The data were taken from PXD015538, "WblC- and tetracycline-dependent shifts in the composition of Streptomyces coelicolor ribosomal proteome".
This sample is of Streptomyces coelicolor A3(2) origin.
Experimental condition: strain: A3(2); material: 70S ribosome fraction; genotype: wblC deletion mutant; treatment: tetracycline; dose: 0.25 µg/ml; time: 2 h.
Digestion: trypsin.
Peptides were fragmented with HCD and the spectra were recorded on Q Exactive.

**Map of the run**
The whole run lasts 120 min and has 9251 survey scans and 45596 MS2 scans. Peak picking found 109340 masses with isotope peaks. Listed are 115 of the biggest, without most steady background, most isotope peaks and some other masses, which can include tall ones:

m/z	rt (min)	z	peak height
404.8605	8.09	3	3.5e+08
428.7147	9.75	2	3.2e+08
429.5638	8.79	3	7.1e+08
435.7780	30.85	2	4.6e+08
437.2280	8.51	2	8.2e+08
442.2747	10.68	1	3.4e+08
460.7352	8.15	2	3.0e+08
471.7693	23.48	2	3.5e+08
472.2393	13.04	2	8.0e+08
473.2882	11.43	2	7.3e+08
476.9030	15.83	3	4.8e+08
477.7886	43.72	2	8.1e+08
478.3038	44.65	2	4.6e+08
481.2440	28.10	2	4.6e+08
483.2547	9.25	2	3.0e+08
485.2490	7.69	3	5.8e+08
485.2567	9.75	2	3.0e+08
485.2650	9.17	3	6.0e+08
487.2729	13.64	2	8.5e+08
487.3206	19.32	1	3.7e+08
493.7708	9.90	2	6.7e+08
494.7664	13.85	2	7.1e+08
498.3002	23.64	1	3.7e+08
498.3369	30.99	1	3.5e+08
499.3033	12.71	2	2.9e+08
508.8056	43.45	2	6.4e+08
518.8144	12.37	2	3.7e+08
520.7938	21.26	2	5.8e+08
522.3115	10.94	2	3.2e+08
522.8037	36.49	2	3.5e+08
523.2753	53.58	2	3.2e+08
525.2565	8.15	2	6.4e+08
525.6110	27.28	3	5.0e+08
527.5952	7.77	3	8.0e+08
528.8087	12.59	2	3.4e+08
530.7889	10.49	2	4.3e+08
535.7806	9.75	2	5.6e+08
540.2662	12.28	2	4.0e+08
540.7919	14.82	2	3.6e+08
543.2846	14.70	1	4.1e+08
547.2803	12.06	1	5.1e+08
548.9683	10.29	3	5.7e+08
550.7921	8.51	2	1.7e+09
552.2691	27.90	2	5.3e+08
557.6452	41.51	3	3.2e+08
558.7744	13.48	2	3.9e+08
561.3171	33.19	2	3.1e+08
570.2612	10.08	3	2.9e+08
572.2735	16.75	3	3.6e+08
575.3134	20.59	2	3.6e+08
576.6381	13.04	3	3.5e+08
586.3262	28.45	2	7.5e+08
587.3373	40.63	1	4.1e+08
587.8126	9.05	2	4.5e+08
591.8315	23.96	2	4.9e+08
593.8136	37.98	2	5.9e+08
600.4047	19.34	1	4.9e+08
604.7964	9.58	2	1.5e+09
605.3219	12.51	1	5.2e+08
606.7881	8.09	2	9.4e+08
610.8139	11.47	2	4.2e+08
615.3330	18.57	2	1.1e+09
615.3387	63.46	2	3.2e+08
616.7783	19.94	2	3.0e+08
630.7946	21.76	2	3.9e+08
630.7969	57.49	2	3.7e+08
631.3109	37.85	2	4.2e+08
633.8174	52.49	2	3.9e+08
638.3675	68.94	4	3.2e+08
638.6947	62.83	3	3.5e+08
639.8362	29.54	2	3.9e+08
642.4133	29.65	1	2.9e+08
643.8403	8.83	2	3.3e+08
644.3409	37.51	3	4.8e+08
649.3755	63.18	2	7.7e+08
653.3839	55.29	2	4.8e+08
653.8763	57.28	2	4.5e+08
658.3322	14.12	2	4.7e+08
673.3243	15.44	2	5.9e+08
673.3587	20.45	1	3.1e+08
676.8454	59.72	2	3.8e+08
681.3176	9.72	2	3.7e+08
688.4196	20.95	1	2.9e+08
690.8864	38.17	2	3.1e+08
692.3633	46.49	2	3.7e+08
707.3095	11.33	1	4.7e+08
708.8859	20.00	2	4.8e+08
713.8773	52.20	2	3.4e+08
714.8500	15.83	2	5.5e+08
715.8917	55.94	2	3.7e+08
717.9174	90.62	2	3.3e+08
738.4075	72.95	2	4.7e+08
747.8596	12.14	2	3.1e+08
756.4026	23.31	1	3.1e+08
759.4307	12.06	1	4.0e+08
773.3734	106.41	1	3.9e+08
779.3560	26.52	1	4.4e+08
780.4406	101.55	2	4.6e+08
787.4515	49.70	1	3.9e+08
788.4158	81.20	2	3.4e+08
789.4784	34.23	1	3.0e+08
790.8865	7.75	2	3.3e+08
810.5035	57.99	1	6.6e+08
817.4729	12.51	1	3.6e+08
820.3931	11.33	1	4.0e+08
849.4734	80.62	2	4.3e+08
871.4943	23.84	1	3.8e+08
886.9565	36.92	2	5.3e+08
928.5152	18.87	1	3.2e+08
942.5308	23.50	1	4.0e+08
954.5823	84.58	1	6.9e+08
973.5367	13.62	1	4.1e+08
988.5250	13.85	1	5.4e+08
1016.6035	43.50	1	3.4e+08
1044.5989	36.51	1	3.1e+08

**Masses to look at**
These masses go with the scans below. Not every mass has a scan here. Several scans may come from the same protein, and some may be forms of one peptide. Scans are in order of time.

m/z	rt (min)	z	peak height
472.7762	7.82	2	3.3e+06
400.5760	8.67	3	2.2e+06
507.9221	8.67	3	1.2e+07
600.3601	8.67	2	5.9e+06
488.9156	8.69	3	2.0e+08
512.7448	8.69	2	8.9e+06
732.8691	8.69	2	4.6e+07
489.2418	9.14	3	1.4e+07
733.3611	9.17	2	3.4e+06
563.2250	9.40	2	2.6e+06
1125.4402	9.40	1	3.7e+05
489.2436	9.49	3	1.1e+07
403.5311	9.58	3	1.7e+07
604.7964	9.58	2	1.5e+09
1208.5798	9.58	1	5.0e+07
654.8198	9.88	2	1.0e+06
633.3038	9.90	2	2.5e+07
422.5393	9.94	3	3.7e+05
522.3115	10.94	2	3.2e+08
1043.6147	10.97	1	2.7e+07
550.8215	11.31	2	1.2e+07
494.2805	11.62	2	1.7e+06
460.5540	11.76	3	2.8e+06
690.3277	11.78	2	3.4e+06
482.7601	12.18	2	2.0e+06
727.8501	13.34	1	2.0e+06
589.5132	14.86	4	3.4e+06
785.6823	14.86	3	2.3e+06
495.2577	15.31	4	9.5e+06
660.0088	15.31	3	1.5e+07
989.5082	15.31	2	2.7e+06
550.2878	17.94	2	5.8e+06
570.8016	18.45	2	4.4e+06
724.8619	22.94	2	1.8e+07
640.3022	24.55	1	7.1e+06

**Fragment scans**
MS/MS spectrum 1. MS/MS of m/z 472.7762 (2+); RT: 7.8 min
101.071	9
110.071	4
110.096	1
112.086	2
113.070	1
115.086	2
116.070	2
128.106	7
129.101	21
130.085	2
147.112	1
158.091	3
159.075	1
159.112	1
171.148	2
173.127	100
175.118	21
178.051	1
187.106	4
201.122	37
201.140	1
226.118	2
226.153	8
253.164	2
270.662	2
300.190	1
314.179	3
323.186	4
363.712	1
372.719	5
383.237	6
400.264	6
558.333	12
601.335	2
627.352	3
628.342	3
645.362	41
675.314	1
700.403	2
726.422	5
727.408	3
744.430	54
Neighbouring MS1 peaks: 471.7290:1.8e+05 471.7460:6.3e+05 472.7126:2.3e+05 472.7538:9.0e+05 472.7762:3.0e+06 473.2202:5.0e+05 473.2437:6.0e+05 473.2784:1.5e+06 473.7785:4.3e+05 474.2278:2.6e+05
Likeliest peptide: TVVSGTPKR, 99%
Annotated peaks:
- 112.086: imm(R-NH3)
- 158.091: y1-NH3
- 159.075: int. GT
- 159.112: int. VS-CO
- 173.127: a2
- 175.118: y1
- 187.106: int. VS
- 201.122: b2
- 226.153: int. PK
- 270.662: y5-H2O(2+)
- 300.190: b3
- 314.179: y6-H2O(2+)
- 323.186: y6(2+)
- 363.712: y7-H2O(2+)
- 372.719: y7(2+)
- 383.237: y3-NH3
- 400.264: y3
- 558.333: y5
- 627.352: y6-H2O
- 628.342: y6-NH3
- 645.362: y6
- 726.422: y7-H2O
- 727.408: y7-NH3
- 744.430: y7

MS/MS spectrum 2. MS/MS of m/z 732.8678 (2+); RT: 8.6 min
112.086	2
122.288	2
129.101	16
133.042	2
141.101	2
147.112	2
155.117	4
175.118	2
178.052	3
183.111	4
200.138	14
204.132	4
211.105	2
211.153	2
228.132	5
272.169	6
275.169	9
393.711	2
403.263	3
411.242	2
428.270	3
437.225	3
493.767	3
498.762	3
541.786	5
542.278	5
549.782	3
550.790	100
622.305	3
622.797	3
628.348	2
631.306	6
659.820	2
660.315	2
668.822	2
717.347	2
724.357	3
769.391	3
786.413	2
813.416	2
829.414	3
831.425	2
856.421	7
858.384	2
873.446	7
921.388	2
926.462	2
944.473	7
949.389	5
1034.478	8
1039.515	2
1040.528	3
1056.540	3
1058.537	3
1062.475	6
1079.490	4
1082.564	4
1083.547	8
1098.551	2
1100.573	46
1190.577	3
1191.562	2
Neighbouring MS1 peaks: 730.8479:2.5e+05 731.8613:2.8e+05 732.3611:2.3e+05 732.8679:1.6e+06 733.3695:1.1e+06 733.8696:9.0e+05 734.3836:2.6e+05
Likeliest peptide: RVNAC[+57.0215]TSC[+57.0215]IKAGK, 90%
Annotated peaks:
- 112.086: imm(R-NH3)
- 129.101: y1-H2O
- 133.042: imm(C(cam))
- 147.112: y1
- 204.132: y2
- 275.169: y3
- 403.263: y4
- 622.305: b11-H2O(2+)
- 622.797: b11-NH3(2+)
- 631.306: b11(2+)
- 659.820: b12(2+)
- 724.357: precursor-NH3(2+)
- 949.389: b8
- 1034.478: a9
- 1062.475: b9
- 1190.577: b10
- 1191.562: y11-H2O

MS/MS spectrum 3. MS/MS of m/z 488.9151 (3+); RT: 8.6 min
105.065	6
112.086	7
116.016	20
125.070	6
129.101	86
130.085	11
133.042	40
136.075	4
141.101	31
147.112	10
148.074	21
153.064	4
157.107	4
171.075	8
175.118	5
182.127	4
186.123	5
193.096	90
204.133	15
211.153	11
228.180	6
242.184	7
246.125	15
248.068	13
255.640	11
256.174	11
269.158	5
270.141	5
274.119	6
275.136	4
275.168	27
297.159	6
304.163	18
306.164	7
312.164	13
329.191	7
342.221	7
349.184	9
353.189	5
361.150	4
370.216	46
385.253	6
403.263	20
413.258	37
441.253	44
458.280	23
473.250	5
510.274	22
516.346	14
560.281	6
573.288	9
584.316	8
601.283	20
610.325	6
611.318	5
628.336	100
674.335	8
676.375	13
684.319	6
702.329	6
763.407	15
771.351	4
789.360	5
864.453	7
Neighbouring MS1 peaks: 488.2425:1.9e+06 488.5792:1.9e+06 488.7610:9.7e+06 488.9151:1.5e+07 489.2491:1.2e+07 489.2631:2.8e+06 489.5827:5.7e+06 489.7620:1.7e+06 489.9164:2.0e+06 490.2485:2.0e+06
Same neutral mass as scan 2, in a different charge state and at about the same time. Recurring here: scan 2's y1, y2, y3 and y4.
Likeliest peptide: RVNAC[+57.0215]TSC[+57.0215]IKAGK, 99%
Annotated peaks:
- 112.086: imm(R-NH3)
- 129.101: y1-H2O
- 130.085: y1-NH3
- 133.042: imm(C(cam))
- 147.112: y1
- 186.123: y2-H2O
- 204.133: y2
- 228.180: a2
- 256.174: b2
- 275.168: y3
- 342.221: a3
- 353.189: b3-NH3
- 361.150: int. SC[+57.0215]I
- 370.216: b3
- 385.253: y4-H2O
- 403.263: y4
- 413.258: a4
- 441.253: b4
- 473.250: int. C[+57.0215]IKA
- 516.346: y5
- 573.288: a5
- 601.283: b5
- 674.335: a6
- 676.375: y6
- 684.319: b6-H2O
- 702.329: b6
- 763.407: y7
- 771.351: b7-H2O
- 789.360: b7
- 864.453: y8

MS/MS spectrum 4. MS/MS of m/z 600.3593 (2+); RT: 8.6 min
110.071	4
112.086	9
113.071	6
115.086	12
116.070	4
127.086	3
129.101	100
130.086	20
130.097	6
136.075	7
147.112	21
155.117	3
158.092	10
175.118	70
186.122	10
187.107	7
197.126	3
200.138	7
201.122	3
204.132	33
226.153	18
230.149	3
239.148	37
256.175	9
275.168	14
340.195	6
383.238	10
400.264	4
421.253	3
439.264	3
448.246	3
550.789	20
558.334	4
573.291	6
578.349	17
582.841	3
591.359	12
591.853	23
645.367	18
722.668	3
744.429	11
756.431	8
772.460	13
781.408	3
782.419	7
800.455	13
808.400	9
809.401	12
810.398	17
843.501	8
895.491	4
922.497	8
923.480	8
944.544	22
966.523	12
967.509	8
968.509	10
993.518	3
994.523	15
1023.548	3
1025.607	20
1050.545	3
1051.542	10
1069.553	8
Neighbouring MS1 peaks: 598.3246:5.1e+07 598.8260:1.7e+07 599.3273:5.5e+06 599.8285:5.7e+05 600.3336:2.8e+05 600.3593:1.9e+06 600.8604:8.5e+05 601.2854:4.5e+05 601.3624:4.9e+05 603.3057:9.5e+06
Compared with scan 1, the neutral mass is about 255.17 Da heavier. Shared peaks include that scan's y1, y3, y5, y6 and y7.
Likeliest peptide: VRTVVSGTPKR, 99%
Annotated peaks:
- 112.086: imm(R-NH3)
- 158.092: y1-NH3
- 175.118: y1
- 239.148: b2-NH3
- 256.175: b2
- 340.195: b3-NH3
- 383.238: y3-NH3
- 400.264: y3
- 439.264: b4-NH3
- 558.334: y5
- 591.359: precursor-H2O(2+)
- 591.853: precursor-NH3(2+)
- 645.367: y6
- 744.429: y7
- 772.460: a8
- 800.455: b8
- 843.501: y8
- 944.544: y9
- 1025.607: b10

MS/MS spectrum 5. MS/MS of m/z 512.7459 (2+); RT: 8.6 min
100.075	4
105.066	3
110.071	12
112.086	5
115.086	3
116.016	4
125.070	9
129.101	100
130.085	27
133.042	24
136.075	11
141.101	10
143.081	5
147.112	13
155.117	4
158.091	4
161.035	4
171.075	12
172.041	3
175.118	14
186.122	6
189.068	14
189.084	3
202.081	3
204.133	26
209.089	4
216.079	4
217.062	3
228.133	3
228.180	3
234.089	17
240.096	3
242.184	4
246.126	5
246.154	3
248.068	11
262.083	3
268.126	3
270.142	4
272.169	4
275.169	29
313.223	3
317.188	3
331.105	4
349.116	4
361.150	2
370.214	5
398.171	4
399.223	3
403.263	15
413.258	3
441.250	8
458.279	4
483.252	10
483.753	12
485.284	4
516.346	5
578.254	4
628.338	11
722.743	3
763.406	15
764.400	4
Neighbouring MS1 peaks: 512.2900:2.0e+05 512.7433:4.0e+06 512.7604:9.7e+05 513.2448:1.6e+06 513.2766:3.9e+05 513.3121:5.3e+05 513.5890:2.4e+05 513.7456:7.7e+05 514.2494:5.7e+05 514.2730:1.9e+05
Relative to scan 2, the neutral mass is about 440.24 Da lighter. The two peak together, so the shorter may have broken off the longer in the ion source. Recurring here: that scan's y1, y2, y3 and y4.
Likeliest peptide: C[+57.0215]TSC[+57.0215]IKAGK, 99%
Annotated peaks:
- 129.101: y1-H2O
- 130.085: y1-NH3
- 133.042: a1
- 147.112: y1
- 186.122: y2-H2O
- 204.133: y2
- 234.089: a2
- 262.083: b2
- 275.169: y3
- 313.223: int. IKA
- 331.105: b3-H2O
- 349.116: b3
- 361.150: int. SC[+57.0215]I
- 403.263: y4
- 516.346: y5
- 763.406: y7

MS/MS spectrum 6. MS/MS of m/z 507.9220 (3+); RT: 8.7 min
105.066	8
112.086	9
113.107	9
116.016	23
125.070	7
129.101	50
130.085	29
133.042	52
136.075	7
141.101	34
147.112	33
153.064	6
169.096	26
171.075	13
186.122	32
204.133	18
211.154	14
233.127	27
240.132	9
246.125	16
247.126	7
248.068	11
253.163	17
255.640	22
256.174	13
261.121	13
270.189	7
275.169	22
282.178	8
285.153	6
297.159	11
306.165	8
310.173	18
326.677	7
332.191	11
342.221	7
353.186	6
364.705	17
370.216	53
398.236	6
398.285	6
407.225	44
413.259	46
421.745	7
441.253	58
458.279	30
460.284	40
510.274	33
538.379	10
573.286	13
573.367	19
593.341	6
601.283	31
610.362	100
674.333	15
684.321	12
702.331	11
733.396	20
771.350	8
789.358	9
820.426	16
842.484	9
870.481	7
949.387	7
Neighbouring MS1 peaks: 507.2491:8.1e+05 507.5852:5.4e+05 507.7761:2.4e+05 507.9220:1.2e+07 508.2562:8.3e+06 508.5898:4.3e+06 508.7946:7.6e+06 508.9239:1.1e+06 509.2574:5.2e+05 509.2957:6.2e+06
Compared with scan 3, the neutral mass is about 57.02 Da heavier. Recurring here: that scan's b3, b4, b5, b6, b7, y1, y2 and y3. Moved by the same mass: scan 3's y4 to 460.284, y5 to 573.367, y6 to 733.396, y7 to 820.426.
Likeliest peptide: RVNAC[+57.0215]TSC[+57.0215]IK[+57.0215]AGK, 75%
Annotated peaks:
- 112.086: imm(R-NH3)
- 129.101: y1-H2O
- 130.085: y1-NH3
- 133.042: imm(C(cam))
- 147.112: y1
- 186.122: y2-H2O
- 204.133: y2
- 256.174: b2
- 275.169: y3
- 285.153: int. VNA
- 342.221: a3
- 370.216: b3
- 413.259: a4
- 441.253: b4
- 460.284: y4
- 573.286: a5
- 573.367: y5
- 601.283: b5
- 674.333: a6
- 684.321: b6-H2O
- 702.331: b6
- 733.396: y6
- 771.350: b7-H2O
- 789.358: b7
- 820.426: y7
- 949.387: b8

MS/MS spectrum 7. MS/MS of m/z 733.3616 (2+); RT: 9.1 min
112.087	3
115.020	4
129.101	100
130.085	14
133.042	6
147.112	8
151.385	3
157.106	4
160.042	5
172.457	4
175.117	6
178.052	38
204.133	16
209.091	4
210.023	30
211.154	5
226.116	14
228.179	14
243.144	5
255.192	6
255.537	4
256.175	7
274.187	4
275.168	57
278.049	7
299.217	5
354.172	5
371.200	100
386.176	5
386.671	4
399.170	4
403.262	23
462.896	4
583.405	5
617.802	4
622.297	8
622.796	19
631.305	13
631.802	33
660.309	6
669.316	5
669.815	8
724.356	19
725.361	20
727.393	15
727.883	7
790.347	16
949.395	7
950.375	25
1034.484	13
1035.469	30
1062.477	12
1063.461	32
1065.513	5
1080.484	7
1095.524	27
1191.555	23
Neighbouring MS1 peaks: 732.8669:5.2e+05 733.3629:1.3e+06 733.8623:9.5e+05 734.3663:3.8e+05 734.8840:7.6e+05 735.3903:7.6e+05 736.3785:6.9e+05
Relative to scan 3, the neutral mass is about 0.99 Da heavier. The peaks in common include that scan's b2, y1, y2, y3 and y4. Shifted by that mass: that scan's b3 to 371.200, b7 to 790.347.
Likeliest peptide: RVN[+0.9840]AC[+57.0215]TSC[+57.0215]IKAGK, 99%
Annotated peaks:
- 112.087: imm(R-NH3)
- 129.101: y1-H2O
- 130.085: y1-NH3
- 133.042: imm(C(cam))
- 147.112: y1
- 204.133: y2
- 228.179: a2
- 256.175: b2
- 275.168: y3
- 354.172: b3-NH3
- 371.200: b3
- 386.671: b7-H2O(2+)
- 403.262: y4
- 622.796: b11-H2O(2+)
- 631.802: b11(2+)
- 660.309: b12(2+)
- 724.356: precursor-H2O(2+)
- 790.347: b7
- 950.375: b8
- 1035.469: a9
- 1063.461: b9
- 1095.524: y10
- 1191.555: b10

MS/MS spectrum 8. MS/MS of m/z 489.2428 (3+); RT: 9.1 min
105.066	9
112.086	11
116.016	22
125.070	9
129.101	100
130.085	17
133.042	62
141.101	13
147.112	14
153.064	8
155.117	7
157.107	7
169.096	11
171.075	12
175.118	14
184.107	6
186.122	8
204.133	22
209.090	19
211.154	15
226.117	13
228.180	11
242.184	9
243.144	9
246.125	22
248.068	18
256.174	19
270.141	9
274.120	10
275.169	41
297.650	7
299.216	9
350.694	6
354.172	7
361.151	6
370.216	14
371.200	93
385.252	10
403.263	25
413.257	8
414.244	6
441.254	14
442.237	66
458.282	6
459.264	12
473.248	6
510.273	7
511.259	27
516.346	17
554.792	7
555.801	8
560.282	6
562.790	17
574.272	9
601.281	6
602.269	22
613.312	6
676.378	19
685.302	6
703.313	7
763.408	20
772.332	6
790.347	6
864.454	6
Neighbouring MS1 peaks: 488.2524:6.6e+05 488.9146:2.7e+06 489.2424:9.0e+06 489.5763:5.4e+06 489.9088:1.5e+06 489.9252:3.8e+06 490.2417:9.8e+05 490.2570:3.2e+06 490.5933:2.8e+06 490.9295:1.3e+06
The same neutral mass as scan 7, in a different charge state and at about the same time. The peaks in common include scan 7's b2, b3, b7, y1, y2, y3 and y4.
Likeliest peptide: RVN[+0.9840]AC[+57.0215]TSC[+57.0215]IKAGK, 98%
Annotated peaks:
- 112.086: imm(R-NH3)
- 129.101: y1-H2O
- 130.085: y1-NH3
- 133.042: imm(C(cam))
- 147.112: y1
- 186.122: y2-H2O
- 204.133: y2
- 228.180: a2
- 242.184: int. IK
- 246.125: int. C[+57.0215]I-CO
- 248.068: int. SC[+57.0215]
- 256.174: b2
- 274.120: int. C[+57.0215]I
- 275.169: y3
- 354.172: b3-NH3
- 361.151: int. SC[+57.0215]I
- 371.200: b3
- 385.252: y4-H2O
- 403.263: y4
- 414.244: a4
- 442.237: b4
- 473.248: int. C[+57.0215]IKA
- 516.346: y5
- 574.272: a5
- 602.269: b5
- 676.378: y6
- 685.302: b6-H2O
- 703.313: b6
- 763.408: y7
- 772.332: b7-H2O
- 790.347: b7
- 864.454: y8

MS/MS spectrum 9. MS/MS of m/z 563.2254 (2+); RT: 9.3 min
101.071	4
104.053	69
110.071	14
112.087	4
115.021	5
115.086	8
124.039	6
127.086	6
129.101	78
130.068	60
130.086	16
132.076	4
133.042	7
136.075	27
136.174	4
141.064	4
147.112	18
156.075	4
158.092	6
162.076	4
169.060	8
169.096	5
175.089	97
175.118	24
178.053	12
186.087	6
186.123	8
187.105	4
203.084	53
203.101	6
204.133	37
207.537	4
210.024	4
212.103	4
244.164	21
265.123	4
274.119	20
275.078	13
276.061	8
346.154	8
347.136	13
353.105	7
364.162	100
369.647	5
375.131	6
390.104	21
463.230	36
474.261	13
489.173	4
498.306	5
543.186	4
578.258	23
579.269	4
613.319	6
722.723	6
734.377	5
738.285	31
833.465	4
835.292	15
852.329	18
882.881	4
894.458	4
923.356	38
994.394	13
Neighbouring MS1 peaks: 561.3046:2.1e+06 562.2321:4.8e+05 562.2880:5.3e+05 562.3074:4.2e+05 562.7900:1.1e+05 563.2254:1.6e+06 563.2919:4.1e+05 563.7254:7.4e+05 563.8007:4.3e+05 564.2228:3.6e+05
Likeliest peptide: MAANC[+57.0215]DVC[+57.0215]GK, 99%
Annotated peaks:
- 104.053: imm(M)
- 129.101: y1-H2O
- 130.086: y1-NH3
- 133.042: imm(C(cam))
- 147.112: y1
- 158.092: int. AN-CO
- 175.089: a2
- 186.087: int. AN
- 186.123: y2-H2O
- 187.105: y2-NH3
- 203.084: b2
- 204.133: y2
- 274.119: b3
- 275.078: int. NC[+57.0215]
- 276.061: int. C[+57.0215]D
- 346.154: y3-H2O
- 347.136: y3-NH3
- 364.162: y3
- 369.647: y6(2+)
- 375.131: int. C[+57.0215]DV
- 390.104: int. NC[+57.0215]D
- 463.230: y4
- 489.173: int. NC[+57.0215]DV
- 578.258: y5
- 738.285: y6
- 852.329: y7
- 923.356: y8
- 994.394: y9

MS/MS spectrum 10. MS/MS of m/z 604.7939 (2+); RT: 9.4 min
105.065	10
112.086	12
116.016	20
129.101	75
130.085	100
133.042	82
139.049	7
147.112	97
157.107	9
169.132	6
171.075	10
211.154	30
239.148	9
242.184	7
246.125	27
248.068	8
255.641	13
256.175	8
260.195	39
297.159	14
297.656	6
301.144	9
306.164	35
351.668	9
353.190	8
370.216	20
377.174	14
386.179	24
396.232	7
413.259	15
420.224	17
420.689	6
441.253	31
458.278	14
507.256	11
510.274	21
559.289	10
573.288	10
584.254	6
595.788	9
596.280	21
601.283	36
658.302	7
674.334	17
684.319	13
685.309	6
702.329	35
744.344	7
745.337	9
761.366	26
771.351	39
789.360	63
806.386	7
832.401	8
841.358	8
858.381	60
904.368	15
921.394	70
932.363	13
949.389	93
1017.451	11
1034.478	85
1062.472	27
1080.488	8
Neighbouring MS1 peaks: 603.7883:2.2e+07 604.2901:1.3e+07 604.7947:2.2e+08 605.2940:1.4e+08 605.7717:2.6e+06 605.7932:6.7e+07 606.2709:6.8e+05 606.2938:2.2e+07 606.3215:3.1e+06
Against scan 2, the neutral mass is about 256.15 Da lighter. Shared peaks include scan 2's b8, b9 and y1.
Likeliest peptide: RVNAC[+57.0215]TSC[+57.0215]IK, 99%
Annotated peaks:
- 112.086: imm(R-NH3)
- 129.101: y1-H2O
- 130.085: y1-NH3
- 133.042: imm(C(cam))
- 147.112: y1
- 239.148: b2-NH3
- 242.184: y2-H2O
- 248.068: int. SC[+57.0215]
- 256.175: b2
- 260.195: y2
- 301.144: b5(2+)
- 351.668: b6(2+)
- 353.190: b3-NH3
- 370.216: b3
- 386.179: b7-H2O(2+)
- 413.259: a4
- 420.224: y3
- 441.253: b4
- 507.256: y4
- 573.288: a5
- 584.254: b5-NH3
- 595.788: precursor-H2O(2+)
- 596.280: precursor-NH3(2+)
- 601.283: b5
- 674.334: a6
- 684.319: b6-H2O
- 685.309: b6-NH3
- 702.329: b6
- 761.366: a7
- 771.351: b7-H2O
- 789.360: b7
- 921.394: a8
- 932.363: b8-NH3
- 949.389: b8
- 1034.478: a9
- 1062.472: b9

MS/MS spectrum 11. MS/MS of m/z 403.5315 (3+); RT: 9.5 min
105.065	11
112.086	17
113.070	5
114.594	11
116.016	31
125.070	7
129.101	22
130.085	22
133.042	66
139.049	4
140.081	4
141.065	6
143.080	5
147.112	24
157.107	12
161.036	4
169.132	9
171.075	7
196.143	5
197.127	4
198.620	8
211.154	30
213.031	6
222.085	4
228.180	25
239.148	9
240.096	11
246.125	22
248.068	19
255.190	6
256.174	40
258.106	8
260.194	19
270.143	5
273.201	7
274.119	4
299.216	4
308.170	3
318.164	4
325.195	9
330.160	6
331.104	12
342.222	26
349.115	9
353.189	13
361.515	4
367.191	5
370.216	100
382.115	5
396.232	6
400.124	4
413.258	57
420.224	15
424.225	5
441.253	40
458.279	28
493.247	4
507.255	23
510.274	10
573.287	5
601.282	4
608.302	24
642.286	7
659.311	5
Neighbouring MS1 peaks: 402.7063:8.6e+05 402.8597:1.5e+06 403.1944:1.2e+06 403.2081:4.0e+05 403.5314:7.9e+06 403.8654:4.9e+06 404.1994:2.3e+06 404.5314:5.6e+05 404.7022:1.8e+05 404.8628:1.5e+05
Same neutral mass as scan 10, in a different charge state and at about the same time. The peaks in common include scan 10's b2, b3, b4, b5, y1, y2, y3 and y4.
Likeliest peptide: RVNAC[+57.0215]TSC[+57.0215]IK, 99%
Annotated peaks:
- 112.086: imm(R-NH3)
- 129.101: y1-H2O
- 130.085: y1-NH3
- 133.042: imm(C(cam))
- 147.112: y1
- 228.180: a2
- 239.148: b2-NH3
- 246.125: int. C[+57.0215]I-CO
- 248.068: int. SC[+57.0215]
- 256.174: b2
- 260.194: y2
- 274.119: int. C[+57.0215]I
- 331.104: int. C[+57.0215]TS-H2O
- 342.222: a3
- 349.115: int. C[+57.0215]TS
- 353.189: b3-NH3
- 370.216: b3
- 413.258: a4
- 420.224: y3
- 424.225: b4-NH3
- 441.253: b4
- 507.255: y4
- 573.287: a5
- 601.282: b5
- 608.302: y5

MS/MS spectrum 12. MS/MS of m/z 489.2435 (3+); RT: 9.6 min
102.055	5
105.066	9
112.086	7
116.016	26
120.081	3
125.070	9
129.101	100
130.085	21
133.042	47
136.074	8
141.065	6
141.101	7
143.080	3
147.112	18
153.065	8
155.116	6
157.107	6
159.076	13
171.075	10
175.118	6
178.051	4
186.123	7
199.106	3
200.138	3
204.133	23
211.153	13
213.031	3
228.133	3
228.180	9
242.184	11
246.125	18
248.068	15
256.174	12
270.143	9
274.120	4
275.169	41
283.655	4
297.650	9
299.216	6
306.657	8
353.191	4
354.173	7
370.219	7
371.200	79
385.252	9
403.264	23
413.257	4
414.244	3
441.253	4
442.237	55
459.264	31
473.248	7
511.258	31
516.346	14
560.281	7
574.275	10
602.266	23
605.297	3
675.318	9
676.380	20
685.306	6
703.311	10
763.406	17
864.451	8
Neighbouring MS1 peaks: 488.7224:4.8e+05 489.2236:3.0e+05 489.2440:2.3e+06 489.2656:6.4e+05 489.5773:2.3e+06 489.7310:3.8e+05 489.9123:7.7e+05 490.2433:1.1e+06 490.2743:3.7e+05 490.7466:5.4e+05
The same neutral mass as scan 7, at another charge. The peaks in common include scan 7's b2, b3, y1, y2, y3 and y4.
Likeliest peptide: RVN[+0.9840]AC[+57.0215]TSC[+57.0215]IKAGK, 90%
Annotated peaks:
- 112.086: imm(R-NH3)
- 129.101: y1-H2O
- 130.085: y1-NH3
- 133.042: imm(C(cam))
- 147.112: y1
- 186.123: y2-H2O
- 200.138: int. KA
- 204.133: y2
- 228.180: a2
- 242.184: int. IK
- 246.125: int. C[+57.0215]I-CO
- 248.068: int. SC[+57.0215]
- 256.174: b2
- 274.120: int. C[+57.0215]I
- 275.169: y3
- 353.191: b3-H2O
- 354.173: b3-NH3
- 371.200: b3
- 385.252: y4-H2O
- 403.264: y4
- 414.244: a4
- 442.237: b4
- 473.248: int. C[+57.0215]IKA
- 516.346: y5
- 574.275: a5
- 602.266: b5
- 675.318: a6
- 676.380: y6
- 685.306: b6-H2O
- 703.311: b6
- 763.406: y7
- 864.451: y8

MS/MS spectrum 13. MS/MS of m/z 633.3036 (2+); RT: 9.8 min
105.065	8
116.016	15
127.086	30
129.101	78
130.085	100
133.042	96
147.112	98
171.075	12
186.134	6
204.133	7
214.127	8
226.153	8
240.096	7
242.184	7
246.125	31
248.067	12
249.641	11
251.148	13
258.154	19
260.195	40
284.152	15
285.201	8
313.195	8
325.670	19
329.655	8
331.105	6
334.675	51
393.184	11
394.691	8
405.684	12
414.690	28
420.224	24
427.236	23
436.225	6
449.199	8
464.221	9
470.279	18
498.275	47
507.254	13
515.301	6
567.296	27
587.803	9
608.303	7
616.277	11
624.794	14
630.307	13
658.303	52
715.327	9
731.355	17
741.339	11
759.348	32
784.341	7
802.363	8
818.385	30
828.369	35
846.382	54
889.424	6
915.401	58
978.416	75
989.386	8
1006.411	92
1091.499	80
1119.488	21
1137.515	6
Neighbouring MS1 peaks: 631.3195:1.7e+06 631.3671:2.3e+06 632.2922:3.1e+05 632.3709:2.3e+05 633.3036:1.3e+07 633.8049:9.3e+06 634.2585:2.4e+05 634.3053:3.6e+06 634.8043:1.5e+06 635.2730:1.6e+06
Against scan 10, the neutral mass is about 57.02 Da heavier. The peaks in common include scan 10's y1, y2, y3 and y4. Moved by the same mass, divided by the ion's charge: scan 10's b2 to 313.195, b3 to 427.236, b4 to 498.275, b5 to 658.303, b5(2+) to 329.655.
Likeliest peptide: [+57.0215]-RVNAC[+57.0215]TSC[+57.0215]IK, 85%
Annotated peaks:
- 129.101: y1-H2O
- 130.085: y1-NH3
- 133.042: imm(C(cam))
- 147.112: y1
- 186.134: a1
- 214.127: b1
- 242.184: y2-H2O
- 248.067: int. SC[+57.0215]
- 260.195: y2
- 285.201: a2
- 313.195: b2
- 329.655: b5(2+)
- 414.690: b7-H2O(2+)
- 420.224: y3
- 427.236: b3
- 470.279: a4
- 498.275: b4
- 507.254: y4
- 608.303: y5
- 624.794: precursor-NH3(2+)
- 630.307: a5
- 658.303: b5
- 731.355: a6
- 741.339: b6-H2O
- 759.348: b6
- 818.385: a7
- 828.369: b7-H2O
- 846.382: b7
- 978.416: a8
- 989.386: b8-NH3
- 1006.411: b8
- 1091.499: a9
- 1119.488: b9

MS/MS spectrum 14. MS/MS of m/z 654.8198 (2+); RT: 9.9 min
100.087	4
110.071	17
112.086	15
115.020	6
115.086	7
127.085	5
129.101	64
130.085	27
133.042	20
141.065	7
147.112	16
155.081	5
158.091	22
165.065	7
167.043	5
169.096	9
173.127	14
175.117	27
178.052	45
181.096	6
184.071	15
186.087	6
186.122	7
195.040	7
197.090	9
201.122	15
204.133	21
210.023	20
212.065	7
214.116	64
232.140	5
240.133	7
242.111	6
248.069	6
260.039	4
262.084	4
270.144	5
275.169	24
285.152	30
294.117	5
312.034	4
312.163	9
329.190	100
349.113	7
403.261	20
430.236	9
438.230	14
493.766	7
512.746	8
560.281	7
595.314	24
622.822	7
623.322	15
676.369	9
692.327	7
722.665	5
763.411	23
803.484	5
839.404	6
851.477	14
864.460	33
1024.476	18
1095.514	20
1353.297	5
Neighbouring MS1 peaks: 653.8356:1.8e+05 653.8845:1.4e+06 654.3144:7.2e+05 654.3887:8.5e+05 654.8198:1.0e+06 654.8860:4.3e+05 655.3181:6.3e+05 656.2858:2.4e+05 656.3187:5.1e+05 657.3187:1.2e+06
Compared with scan 2, this peptide measures about 156.10 Da lighter. Shared peaks include scan 2's y1, y2, y3 and y4.
Likeliest peptide: VNAC[+57.0215]TSC[+57.0215]IKAGK, 99%
Annotated peaks:
- 129.101: y1-H2O
- 130.085: y1-NH3
- 133.042: imm(C(cam))
- 147.112: y1
- 186.122: a2
- 197.090: b2-NH3
- 204.133: y2
- 214.116: b2
- 275.169: y3
- 285.152: b3
- 349.113: int. C[+57.0215]TS
- 403.261: y4
- 512.746: y9(2+)
- 676.369: y6
- 763.411: y7
- 864.460: y8
- 1024.476: y9
- 1095.514: y10

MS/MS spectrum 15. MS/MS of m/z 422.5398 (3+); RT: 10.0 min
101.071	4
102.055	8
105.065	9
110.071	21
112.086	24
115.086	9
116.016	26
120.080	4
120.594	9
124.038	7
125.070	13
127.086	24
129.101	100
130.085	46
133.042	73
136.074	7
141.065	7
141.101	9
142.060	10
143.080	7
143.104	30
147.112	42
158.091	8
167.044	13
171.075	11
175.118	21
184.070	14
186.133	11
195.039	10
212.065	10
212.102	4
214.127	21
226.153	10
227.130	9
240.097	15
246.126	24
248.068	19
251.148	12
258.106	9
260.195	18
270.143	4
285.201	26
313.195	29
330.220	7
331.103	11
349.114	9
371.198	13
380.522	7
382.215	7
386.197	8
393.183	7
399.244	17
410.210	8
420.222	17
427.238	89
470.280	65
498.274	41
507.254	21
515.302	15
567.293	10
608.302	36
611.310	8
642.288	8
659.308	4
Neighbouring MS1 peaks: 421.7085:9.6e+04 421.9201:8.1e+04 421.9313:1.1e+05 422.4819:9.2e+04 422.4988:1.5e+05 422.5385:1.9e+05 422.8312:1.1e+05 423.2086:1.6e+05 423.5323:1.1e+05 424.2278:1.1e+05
The same neutral mass as scan 13, at another charge and at about the same time. Recurring here: scan 13's b2, b3, b4, y1, y2, y3, y4 and y5.
Likeliest peptide: [+57.0215]-RVNAC[+57.0215]TSC[+57.0215]IK, 75%
Annotated peaks:
- 112.086: imm(R-NH3)
- 129.101: y1-H2O
- 130.085: y1-NH3
- 133.042: imm(C(cam))
- 147.112: y1
- 186.133: a1
- 214.127: b1
- 260.195: y2
- 285.201: a2
- 313.195: b2
- 331.103: int. C[+57.0215]TS-H2O
- 349.114: int. C[+57.0215]TS
- 399.244: a3
- 410.210: b3-NH3
- 420.222: y3
- 427.238: b3
- 470.280: a4
- 498.274: b4
- 507.254: y4
- 608.302: y5

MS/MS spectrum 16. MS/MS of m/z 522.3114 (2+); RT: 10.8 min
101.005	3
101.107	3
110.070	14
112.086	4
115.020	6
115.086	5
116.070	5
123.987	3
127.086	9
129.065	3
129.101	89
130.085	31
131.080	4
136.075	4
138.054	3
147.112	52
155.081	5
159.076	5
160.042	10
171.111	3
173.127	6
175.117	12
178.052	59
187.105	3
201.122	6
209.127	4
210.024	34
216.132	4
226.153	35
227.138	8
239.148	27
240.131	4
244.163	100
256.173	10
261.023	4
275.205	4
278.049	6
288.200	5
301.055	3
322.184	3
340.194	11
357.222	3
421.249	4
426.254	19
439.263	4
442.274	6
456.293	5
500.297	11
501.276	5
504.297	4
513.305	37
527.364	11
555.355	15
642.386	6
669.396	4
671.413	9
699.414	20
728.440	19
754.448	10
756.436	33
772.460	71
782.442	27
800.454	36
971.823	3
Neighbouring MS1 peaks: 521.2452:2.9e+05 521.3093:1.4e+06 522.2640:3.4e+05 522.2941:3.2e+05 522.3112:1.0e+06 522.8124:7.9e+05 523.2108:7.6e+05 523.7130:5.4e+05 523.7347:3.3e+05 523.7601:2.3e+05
Relative to scan 4, this peptide measures about 156.10 Da lighter. Recurring here: that scan's b2 and b8. Shifted by that mass: scan 4's y3 to 244.163 (y2 here).
Likeliest peptide: VRTVVSGTPK, 99%
Annotated peaks:
- 101.107: imm(K)
- 112.086: imm(R-NH3)
- 129.101: y1-H2O
- 130.085: y1-NH3
- 131.080: int. GT-CO
- 147.112: y1
- 159.076: int. GT
- 173.127: int. TV-CO
- 187.105: int. VS
- 201.122: int. TV
- 226.153: y2-H2O
- 227.138: y2-NH3
- 239.148: b2-NH3
- 244.163: y2
- 256.173: b2
- 340.194: b3-NH3
- 357.222: b3
- 439.263: b4-NH3
- 456.293: b4
- 513.305: precursor-H2O(2+)
- 527.364: a5
- 555.355: b5
- 642.386: b6
- 671.413: a7
- 699.414: b7
- 772.460: a8
- 782.442: b8-H2O
- 800.454: b8

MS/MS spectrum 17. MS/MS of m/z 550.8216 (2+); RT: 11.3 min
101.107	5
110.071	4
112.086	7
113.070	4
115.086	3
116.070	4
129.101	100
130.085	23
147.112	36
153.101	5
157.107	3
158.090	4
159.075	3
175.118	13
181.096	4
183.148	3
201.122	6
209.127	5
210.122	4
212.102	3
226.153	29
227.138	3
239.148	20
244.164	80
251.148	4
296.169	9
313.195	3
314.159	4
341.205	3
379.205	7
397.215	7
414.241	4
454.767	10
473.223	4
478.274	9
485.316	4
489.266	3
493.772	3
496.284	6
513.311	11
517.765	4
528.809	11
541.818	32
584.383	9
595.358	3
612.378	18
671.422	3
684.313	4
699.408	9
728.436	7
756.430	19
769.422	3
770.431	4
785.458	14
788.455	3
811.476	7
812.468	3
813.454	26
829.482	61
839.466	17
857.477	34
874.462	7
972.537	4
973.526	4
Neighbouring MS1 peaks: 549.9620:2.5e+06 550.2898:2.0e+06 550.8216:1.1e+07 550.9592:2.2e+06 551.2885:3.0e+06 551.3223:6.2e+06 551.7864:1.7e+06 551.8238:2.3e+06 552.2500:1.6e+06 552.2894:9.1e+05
Against scan 16, this peptide measures about 57.02 Da heavier. Recurring here: scan 16's y1 and y2. Moved by the same mass: scan 16's b2 to 313.195, b3 to 414.241, b4 to 513.311, b5 to 612.378, b6 to 699.408.
Likeliest peptide: [+57.0215]-VRTVVSGTPK, 75%
Annotated peaks:
- 101.107: imm(K)
- 112.086: imm(R-NH3)
- 129.101: a1
- 130.085: y1-NH3
- 147.112: y1
- 159.075: int. GT
- 201.122: int. TV
- 226.153: y2-H2O
- 227.138: y2-NH3
- 244.164: y2
- 296.169: b2-NH3
- 313.195: b2
- 341.205: b6-H2O(2+)
- 397.215: b3-NH3
- 414.241: b3
- 485.316: a4
- 489.266: y5
- 496.284: b4-NH3
- 513.311: b4
- 541.818: precursor-H2O(2+)
- 584.383: a5
- 595.358: b5-NH3
- 612.378: b5
- 699.408: b6
- 728.436: a7
- 756.430: b7
- 770.431: y8-H2O
- 788.455: y8
- 829.482: a8
- 839.466: b8-H2O
- 857.477: b8

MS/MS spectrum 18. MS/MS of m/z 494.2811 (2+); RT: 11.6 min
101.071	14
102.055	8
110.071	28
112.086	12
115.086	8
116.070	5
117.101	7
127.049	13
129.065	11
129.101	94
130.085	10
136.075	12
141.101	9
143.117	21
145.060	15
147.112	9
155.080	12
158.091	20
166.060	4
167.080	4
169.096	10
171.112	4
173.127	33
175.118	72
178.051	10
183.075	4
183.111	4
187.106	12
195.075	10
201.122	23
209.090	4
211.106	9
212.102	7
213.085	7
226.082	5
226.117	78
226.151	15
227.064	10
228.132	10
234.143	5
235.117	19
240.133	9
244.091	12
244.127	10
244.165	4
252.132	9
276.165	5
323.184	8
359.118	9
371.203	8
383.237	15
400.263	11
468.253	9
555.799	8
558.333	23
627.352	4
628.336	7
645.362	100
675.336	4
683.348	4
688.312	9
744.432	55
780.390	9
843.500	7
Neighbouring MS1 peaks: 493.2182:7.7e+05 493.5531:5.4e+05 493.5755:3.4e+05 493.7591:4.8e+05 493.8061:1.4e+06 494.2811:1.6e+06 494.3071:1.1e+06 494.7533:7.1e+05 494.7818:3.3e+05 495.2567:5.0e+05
Against scan 1, this peptide measures about 43.01 Da heavier. Shared peaks include scan 1's y1, y3, y5, y6, y6(2+) and y7. Shifted by that mass: that scan's b2 to 244.127.
Likeliest peptide: [+43.0058]-TVVSGTPKR, 90%
Annotated peaks:
- 112.086: imm(R-NH3)
- 145.060: b1
- 158.091: y1-NH3
- 169.096: int. VS-H2O
- 175.118: y1
- 187.106: int. VS
- 226.117: b2-H2O
- 226.151: int. PK
- 244.127: b2
- 323.184: y6(2+)
- 383.237: y3-NH3
- 400.263: y3
- 558.333: y5
- 627.352: y6-H2O
- 628.336: y6-NH3
- 645.362: y6
- 744.432: y7
- 843.500: y8

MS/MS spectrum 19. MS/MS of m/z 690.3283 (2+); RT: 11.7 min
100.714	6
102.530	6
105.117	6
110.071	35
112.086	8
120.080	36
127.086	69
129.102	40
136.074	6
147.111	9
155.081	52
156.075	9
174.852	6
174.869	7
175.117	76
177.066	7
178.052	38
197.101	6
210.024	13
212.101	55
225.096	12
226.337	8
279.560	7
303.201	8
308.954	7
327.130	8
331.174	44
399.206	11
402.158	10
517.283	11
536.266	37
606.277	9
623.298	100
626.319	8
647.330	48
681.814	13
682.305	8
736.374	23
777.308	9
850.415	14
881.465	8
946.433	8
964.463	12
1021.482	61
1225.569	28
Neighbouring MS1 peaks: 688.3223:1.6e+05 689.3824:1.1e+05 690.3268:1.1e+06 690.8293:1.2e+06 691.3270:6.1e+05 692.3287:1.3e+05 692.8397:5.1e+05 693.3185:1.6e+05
Likeliest peptide: GPGFGNNISHSHR, 99%
Annotated peaks:
- 110.071: imm(H)
- 112.086: imm(R-NH3)
- 120.080: imm(F)
- 127.086: a2
- 155.081: b2
- 175.117: y1
- 197.101: int. SH-CO
- 212.101: b3
- 225.096: int. SH
- 399.206: y3
- 536.266: y4
- 623.298: y5
- 681.814: precursor-NH3(2+)
- 736.374: y6
- 850.415: y7
- 964.463: y8
- 1021.482: y9
- 1225.569: y11

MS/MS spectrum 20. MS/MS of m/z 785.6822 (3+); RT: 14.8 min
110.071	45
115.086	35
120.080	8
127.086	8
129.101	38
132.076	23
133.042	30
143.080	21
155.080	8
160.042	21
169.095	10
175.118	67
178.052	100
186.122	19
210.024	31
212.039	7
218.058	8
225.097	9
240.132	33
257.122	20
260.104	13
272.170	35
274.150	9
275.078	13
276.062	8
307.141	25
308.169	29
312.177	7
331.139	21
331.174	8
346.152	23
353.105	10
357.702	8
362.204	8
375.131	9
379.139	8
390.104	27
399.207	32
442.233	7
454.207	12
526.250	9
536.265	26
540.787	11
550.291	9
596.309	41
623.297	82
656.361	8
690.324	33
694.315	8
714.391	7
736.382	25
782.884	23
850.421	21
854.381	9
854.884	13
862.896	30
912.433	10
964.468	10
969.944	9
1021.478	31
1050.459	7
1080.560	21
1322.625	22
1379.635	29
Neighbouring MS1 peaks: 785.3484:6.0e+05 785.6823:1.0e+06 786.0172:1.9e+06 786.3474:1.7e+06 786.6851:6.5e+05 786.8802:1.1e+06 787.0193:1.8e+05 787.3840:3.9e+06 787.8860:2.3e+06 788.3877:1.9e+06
Against scan 19, the neutral mass is about 975.38 Da heavier. The peaks in common include scan 19's y1, y3, y4, y5, y6, y7, y8 and y9.
Likeliest peptide: AANC[+57.0215]DVC[+57.0215]GKGPGFGNNISHSHR, 99%
Annotated peaks:
- 110.071: imm(H)
- 115.086: a2
- 120.080: imm(F)
- 127.086: int. GP-CO
- 133.042: imm(C(cam))
- 143.080: b2
- 155.080: int. GP
- 175.118: y1
- 186.122: int. GK
- 218.058: int. C[+57.0215]G
- 225.097: int. SH
- 257.122: b3
- 260.104: int. VC[+57.0215]
- 275.078: int. NC[+57.0215]
- 276.062: int. C[+57.0215]D
- 312.177: y2
- 346.152: int. C[+57.0215]GK
- 375.131: int. C[+57.0215]DV
- 390.104: int. NC[+57.0215]D
- 399.207: y3
- 536.265: y4
- 623.297: y5
- 690.324: y13(2+)
- 736.382: y6
- 782.884: y15(2+)
- 850.421: y7
- 854.381: y16-NH3(2+)
- 854.884: y16-NH3(2+) iso1
- 862.896: y16(2+)
- 912.433: y17(2+)
- 964.468: y8
- 969.944: y18(2+)
- 1021.478: y9
- 1322.625: y12
- 1379.635: y13

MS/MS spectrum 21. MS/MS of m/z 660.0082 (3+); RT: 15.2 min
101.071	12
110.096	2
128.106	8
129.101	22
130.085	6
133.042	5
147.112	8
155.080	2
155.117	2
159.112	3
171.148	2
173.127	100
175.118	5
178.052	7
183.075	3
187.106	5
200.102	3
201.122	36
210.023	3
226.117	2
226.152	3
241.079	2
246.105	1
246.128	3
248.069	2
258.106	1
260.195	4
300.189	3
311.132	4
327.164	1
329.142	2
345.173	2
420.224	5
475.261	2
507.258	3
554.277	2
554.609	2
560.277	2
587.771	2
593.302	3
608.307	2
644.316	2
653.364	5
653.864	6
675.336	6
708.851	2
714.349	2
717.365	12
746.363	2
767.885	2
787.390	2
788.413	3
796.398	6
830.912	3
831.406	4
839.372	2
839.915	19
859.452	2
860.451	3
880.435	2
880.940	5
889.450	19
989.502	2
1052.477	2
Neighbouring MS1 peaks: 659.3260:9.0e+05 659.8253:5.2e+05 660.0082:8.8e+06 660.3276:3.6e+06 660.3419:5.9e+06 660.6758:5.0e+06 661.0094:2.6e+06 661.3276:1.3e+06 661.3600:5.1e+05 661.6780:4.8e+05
Relative to scan 13, this peptide measures about 712.41 Da heavier. Recurring here: that scan's y1, y2, y3, y4 and y5.
Likeliest peptide: TVVSGTPKRVNAC[+57.0215]TSC[+57.0215]IK, 99%
Annotated peaks:
- 129.101: y1-H2O
- 130.085: y1-NH3
- 133.042: imm(C(cam))
- 147.112: y1
- 159.112: int. VS-CO
- 173.127: a2
- 187.106: int. VS
- 201.122: b2
- 226.152: int. PK
- 246.105: int. SGT
- 248.069: int. SC[+57.0215]
- 260.195: y2
- 300.189: b3
- 345.173: int. VSGT
- 420.224: y3
- 507.258: y4
- 560.277: y15(3+)
- 593.302: y16(3+)
- 608.307: y5
- 708.851: y12-NH3(2+)
- 717.365: y12(2+)
- 767.885: y13(2+)
- 787.390: y14-H2O(2+)
- 796.398: y14(2+)
- 830.912: y15-H2O(2+)
- 831.406: y15-NH3(2+)
- 839.372: y7
- 839.915: y15(2+)
- 880.435: y16-H2O(2+)
- 880.940: y16-NH3(2+)
- 889.450: y16(2+)
- 989.502: precursor(2+)
- 1052.477: y9

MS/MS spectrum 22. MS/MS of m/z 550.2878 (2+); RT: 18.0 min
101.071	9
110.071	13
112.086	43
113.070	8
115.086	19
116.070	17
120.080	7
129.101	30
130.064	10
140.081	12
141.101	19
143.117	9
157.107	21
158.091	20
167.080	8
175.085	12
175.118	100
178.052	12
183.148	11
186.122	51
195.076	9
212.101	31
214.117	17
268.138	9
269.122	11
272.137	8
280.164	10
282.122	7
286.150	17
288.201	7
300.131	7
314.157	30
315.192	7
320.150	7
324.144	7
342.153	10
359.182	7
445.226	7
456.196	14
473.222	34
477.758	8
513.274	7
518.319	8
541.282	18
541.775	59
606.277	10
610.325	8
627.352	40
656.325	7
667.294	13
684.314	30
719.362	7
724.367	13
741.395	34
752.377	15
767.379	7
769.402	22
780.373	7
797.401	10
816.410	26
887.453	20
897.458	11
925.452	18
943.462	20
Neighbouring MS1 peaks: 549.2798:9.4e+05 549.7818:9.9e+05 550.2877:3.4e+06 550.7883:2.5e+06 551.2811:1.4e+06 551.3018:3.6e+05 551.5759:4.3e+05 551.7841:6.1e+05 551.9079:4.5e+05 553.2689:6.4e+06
Likeliest peptide: RW[+15.9949]NPNIQR, 90%
Annotated peaks:
- 101.071: imm(Q)
- 112.086: imm(R-NH3)
- 157.107: y1-H2O
- 158.091: y1-NH3
- 175.118: y1
- 212.101: int. NP
- 286.150: y2-NH3
- 342.153: b2-NH3
- 359.182: b2
- 445.226: a3
- 456.196: b3-NH3
- 473.222: b3
- 513.274: y4-NH3
- 541.282: precursor-H2O(2+)
- 541.775: precursor-NH3(2+)
- 610.325: y5-NH3
- 627.352: y5
- 656.325: a5
- 667.294: b5-NH3
- 684.314: b5
- 724.367: y6-NH3
- 741.395: y6
- 769.402: a6
- 780.373: b6-NH3
- 797.401: b6
- 897.458: a7
- 925.452: b7
- 943.462: y7

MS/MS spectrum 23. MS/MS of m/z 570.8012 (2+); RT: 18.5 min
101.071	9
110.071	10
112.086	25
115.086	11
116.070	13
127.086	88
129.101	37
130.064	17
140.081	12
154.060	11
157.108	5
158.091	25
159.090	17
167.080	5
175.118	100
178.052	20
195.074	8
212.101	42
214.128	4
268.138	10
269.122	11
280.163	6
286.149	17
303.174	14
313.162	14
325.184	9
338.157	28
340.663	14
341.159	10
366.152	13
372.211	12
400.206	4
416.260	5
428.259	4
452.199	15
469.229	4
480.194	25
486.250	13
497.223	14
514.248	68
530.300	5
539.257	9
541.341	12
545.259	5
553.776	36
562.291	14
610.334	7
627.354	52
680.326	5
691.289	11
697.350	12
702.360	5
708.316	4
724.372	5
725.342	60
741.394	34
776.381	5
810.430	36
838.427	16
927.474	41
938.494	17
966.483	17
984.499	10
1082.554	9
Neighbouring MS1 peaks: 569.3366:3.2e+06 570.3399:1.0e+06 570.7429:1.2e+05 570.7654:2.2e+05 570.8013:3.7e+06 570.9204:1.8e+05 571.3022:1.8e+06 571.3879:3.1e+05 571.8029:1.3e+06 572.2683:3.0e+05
Compared with scan 22, this peptide measures about 41.03 Da heavier. Recurring here: scan 22's y1, y5 and y6. Shifted by that mass: that scan's b2 to 400.206, b3 to 514.248, b5 to 725.342, b6 to 838.427, b7 to 966.483.
Likeliest peptide: [+57.0215]-RWNPNIQR, 90%
Annotated peaks:
- 101.071: imm(Q)
- 112.086: imm(R-NH3)
- 157.108: y1-H2O
- 158.091: y1-NH3
- 159.090: imm(W)
- 175.118: y1
- 212.101: int. NP
- 214.128: b1
- 286.149: y2-NH3
- 303.174: y2
- 325.184: int. PNI
- 372.211: a2
- 400.206: b2
- 416.260: y3
- 486.250: a3
- 497.223: b3-NH3
- 514.248: b3
- 530.300: y4
- 562.291: precursor-NH3(2+)
- 627.354: y5
- 697.350: a5
- 708.316: b5-NH3
- 724.372: y6-NH3
- 725.342: b5
- 741.394: y6
- 810.430: a6
- 838.427: b6
- 927.474: y7
- 938.494: a7
- 966.483: b7

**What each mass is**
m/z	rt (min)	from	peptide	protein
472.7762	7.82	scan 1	TVVSGTPKR	rpmB1
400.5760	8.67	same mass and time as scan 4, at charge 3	VRTVVSGTPKR	rpmB1
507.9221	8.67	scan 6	RVNAC[+57.0215]TSC[+57.0215]IK[+57.0215]AGK (uncertain)	rpmB1, if the peptide is right
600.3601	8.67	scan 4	VRTVVSGTPKR	rpmB1
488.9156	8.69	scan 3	RVNAC[+57.0215]TSC[+57.0215]IKAGK	rpmB1
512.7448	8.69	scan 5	C[+57.0215]TSC[+57.0215]IKAGK	rpmB1
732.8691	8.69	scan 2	RVNAC[+57.0215]TSC[+57.0215]IKAGK	rpmB1
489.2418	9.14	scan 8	RVN[+0.9840]AC[+57.0215]TSC[+57.0215]IKAGK	rpmB1
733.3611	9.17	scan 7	RVN[+0.9840]AC[+57.0215]TSC[+57.0215]IKAGK	rpmB1
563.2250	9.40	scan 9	MAANC[+57.0215]DVC[+57.0215]GK	rpmB1
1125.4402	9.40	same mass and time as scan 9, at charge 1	MAANC[+57.0215]DVC[+57.0215]GK	rpmB1
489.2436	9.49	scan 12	RVN[+0.9840]AC[+57.0215]TSC[+57.0215]IKAGK	rpmB1
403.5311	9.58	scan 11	RVNAC[+57.0215]TSC[+57.0215]IK	rpmB1
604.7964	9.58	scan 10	RVNAC[+57.0215]TSC[+57.0215]IK	rpmB1
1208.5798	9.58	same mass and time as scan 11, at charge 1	RVNAC[+57.0215]TSC[+57.0215]IK	rpmB1
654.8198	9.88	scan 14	VNAC[+57.0215]TSC[+57.0215]IKAGK	rpmB1
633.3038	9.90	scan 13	[+57.0215]-RVNAC[+57.0215]TSC[+57.0215]IK	rpmB1
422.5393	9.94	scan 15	[+57.0215]-RVNAC[+57.0215]TSC[+57.0215]IK (uncertain)	rpmB1, if the peptide is right
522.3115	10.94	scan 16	VRTVVSGTPK	rpmB1
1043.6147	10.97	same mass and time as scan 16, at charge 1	VRTVVSGTPK	rpmB1
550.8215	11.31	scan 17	[+57.0215]-VRTVVSGTPK (uncertain)	rpmB1, if the peptide is right
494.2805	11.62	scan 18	[+43.0058]-TVVSGTPKR	rpmB1
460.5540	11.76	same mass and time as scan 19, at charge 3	GPGFGNNISHSHR	rpmB1
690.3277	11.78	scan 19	GPGFGNNISHSHR	rpmB1
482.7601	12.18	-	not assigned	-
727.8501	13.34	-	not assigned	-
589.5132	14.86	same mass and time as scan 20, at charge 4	AANC[+57.0215]DVC[+57.0215]GKGPGFGNNISHSHR	rpmB1
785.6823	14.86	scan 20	AANC[+57.0215]DVC[+57.0215]GKGPGFGNNISHSHR	rpmB1
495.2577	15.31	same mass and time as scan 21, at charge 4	TVVSGTPKRVNAC[+57.0215]TSC[+57.0215]IK	rpmB1
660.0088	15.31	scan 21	TVVSGTPKRVNAC[+57.0215]TSC[+57.0215]IK	rpmB1
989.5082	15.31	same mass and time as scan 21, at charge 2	TVVSGTPKRVNAC[+57.0215]TSC[+57.0215]IK	rpmB1
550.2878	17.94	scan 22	RW[+15.9949]NPNIQR	rpmB1
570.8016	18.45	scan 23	[+57.0215]-RWNPNIQR	rpmB1
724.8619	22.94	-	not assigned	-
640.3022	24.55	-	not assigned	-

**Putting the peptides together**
- Scans 1, 2, 3, 4, 5, 7, 8, 9, 10, 11, 12, 13, 14, 16, 18, 19, 20, 21, 22 and 23: 12 peptides of Large ribosomal subunit protein bL28A (rpmB1, Q9ZBR5). These scans cover residues 1-23 and 28-58 of its 61 residues. Scans 6, 15 and 17 may belong here too.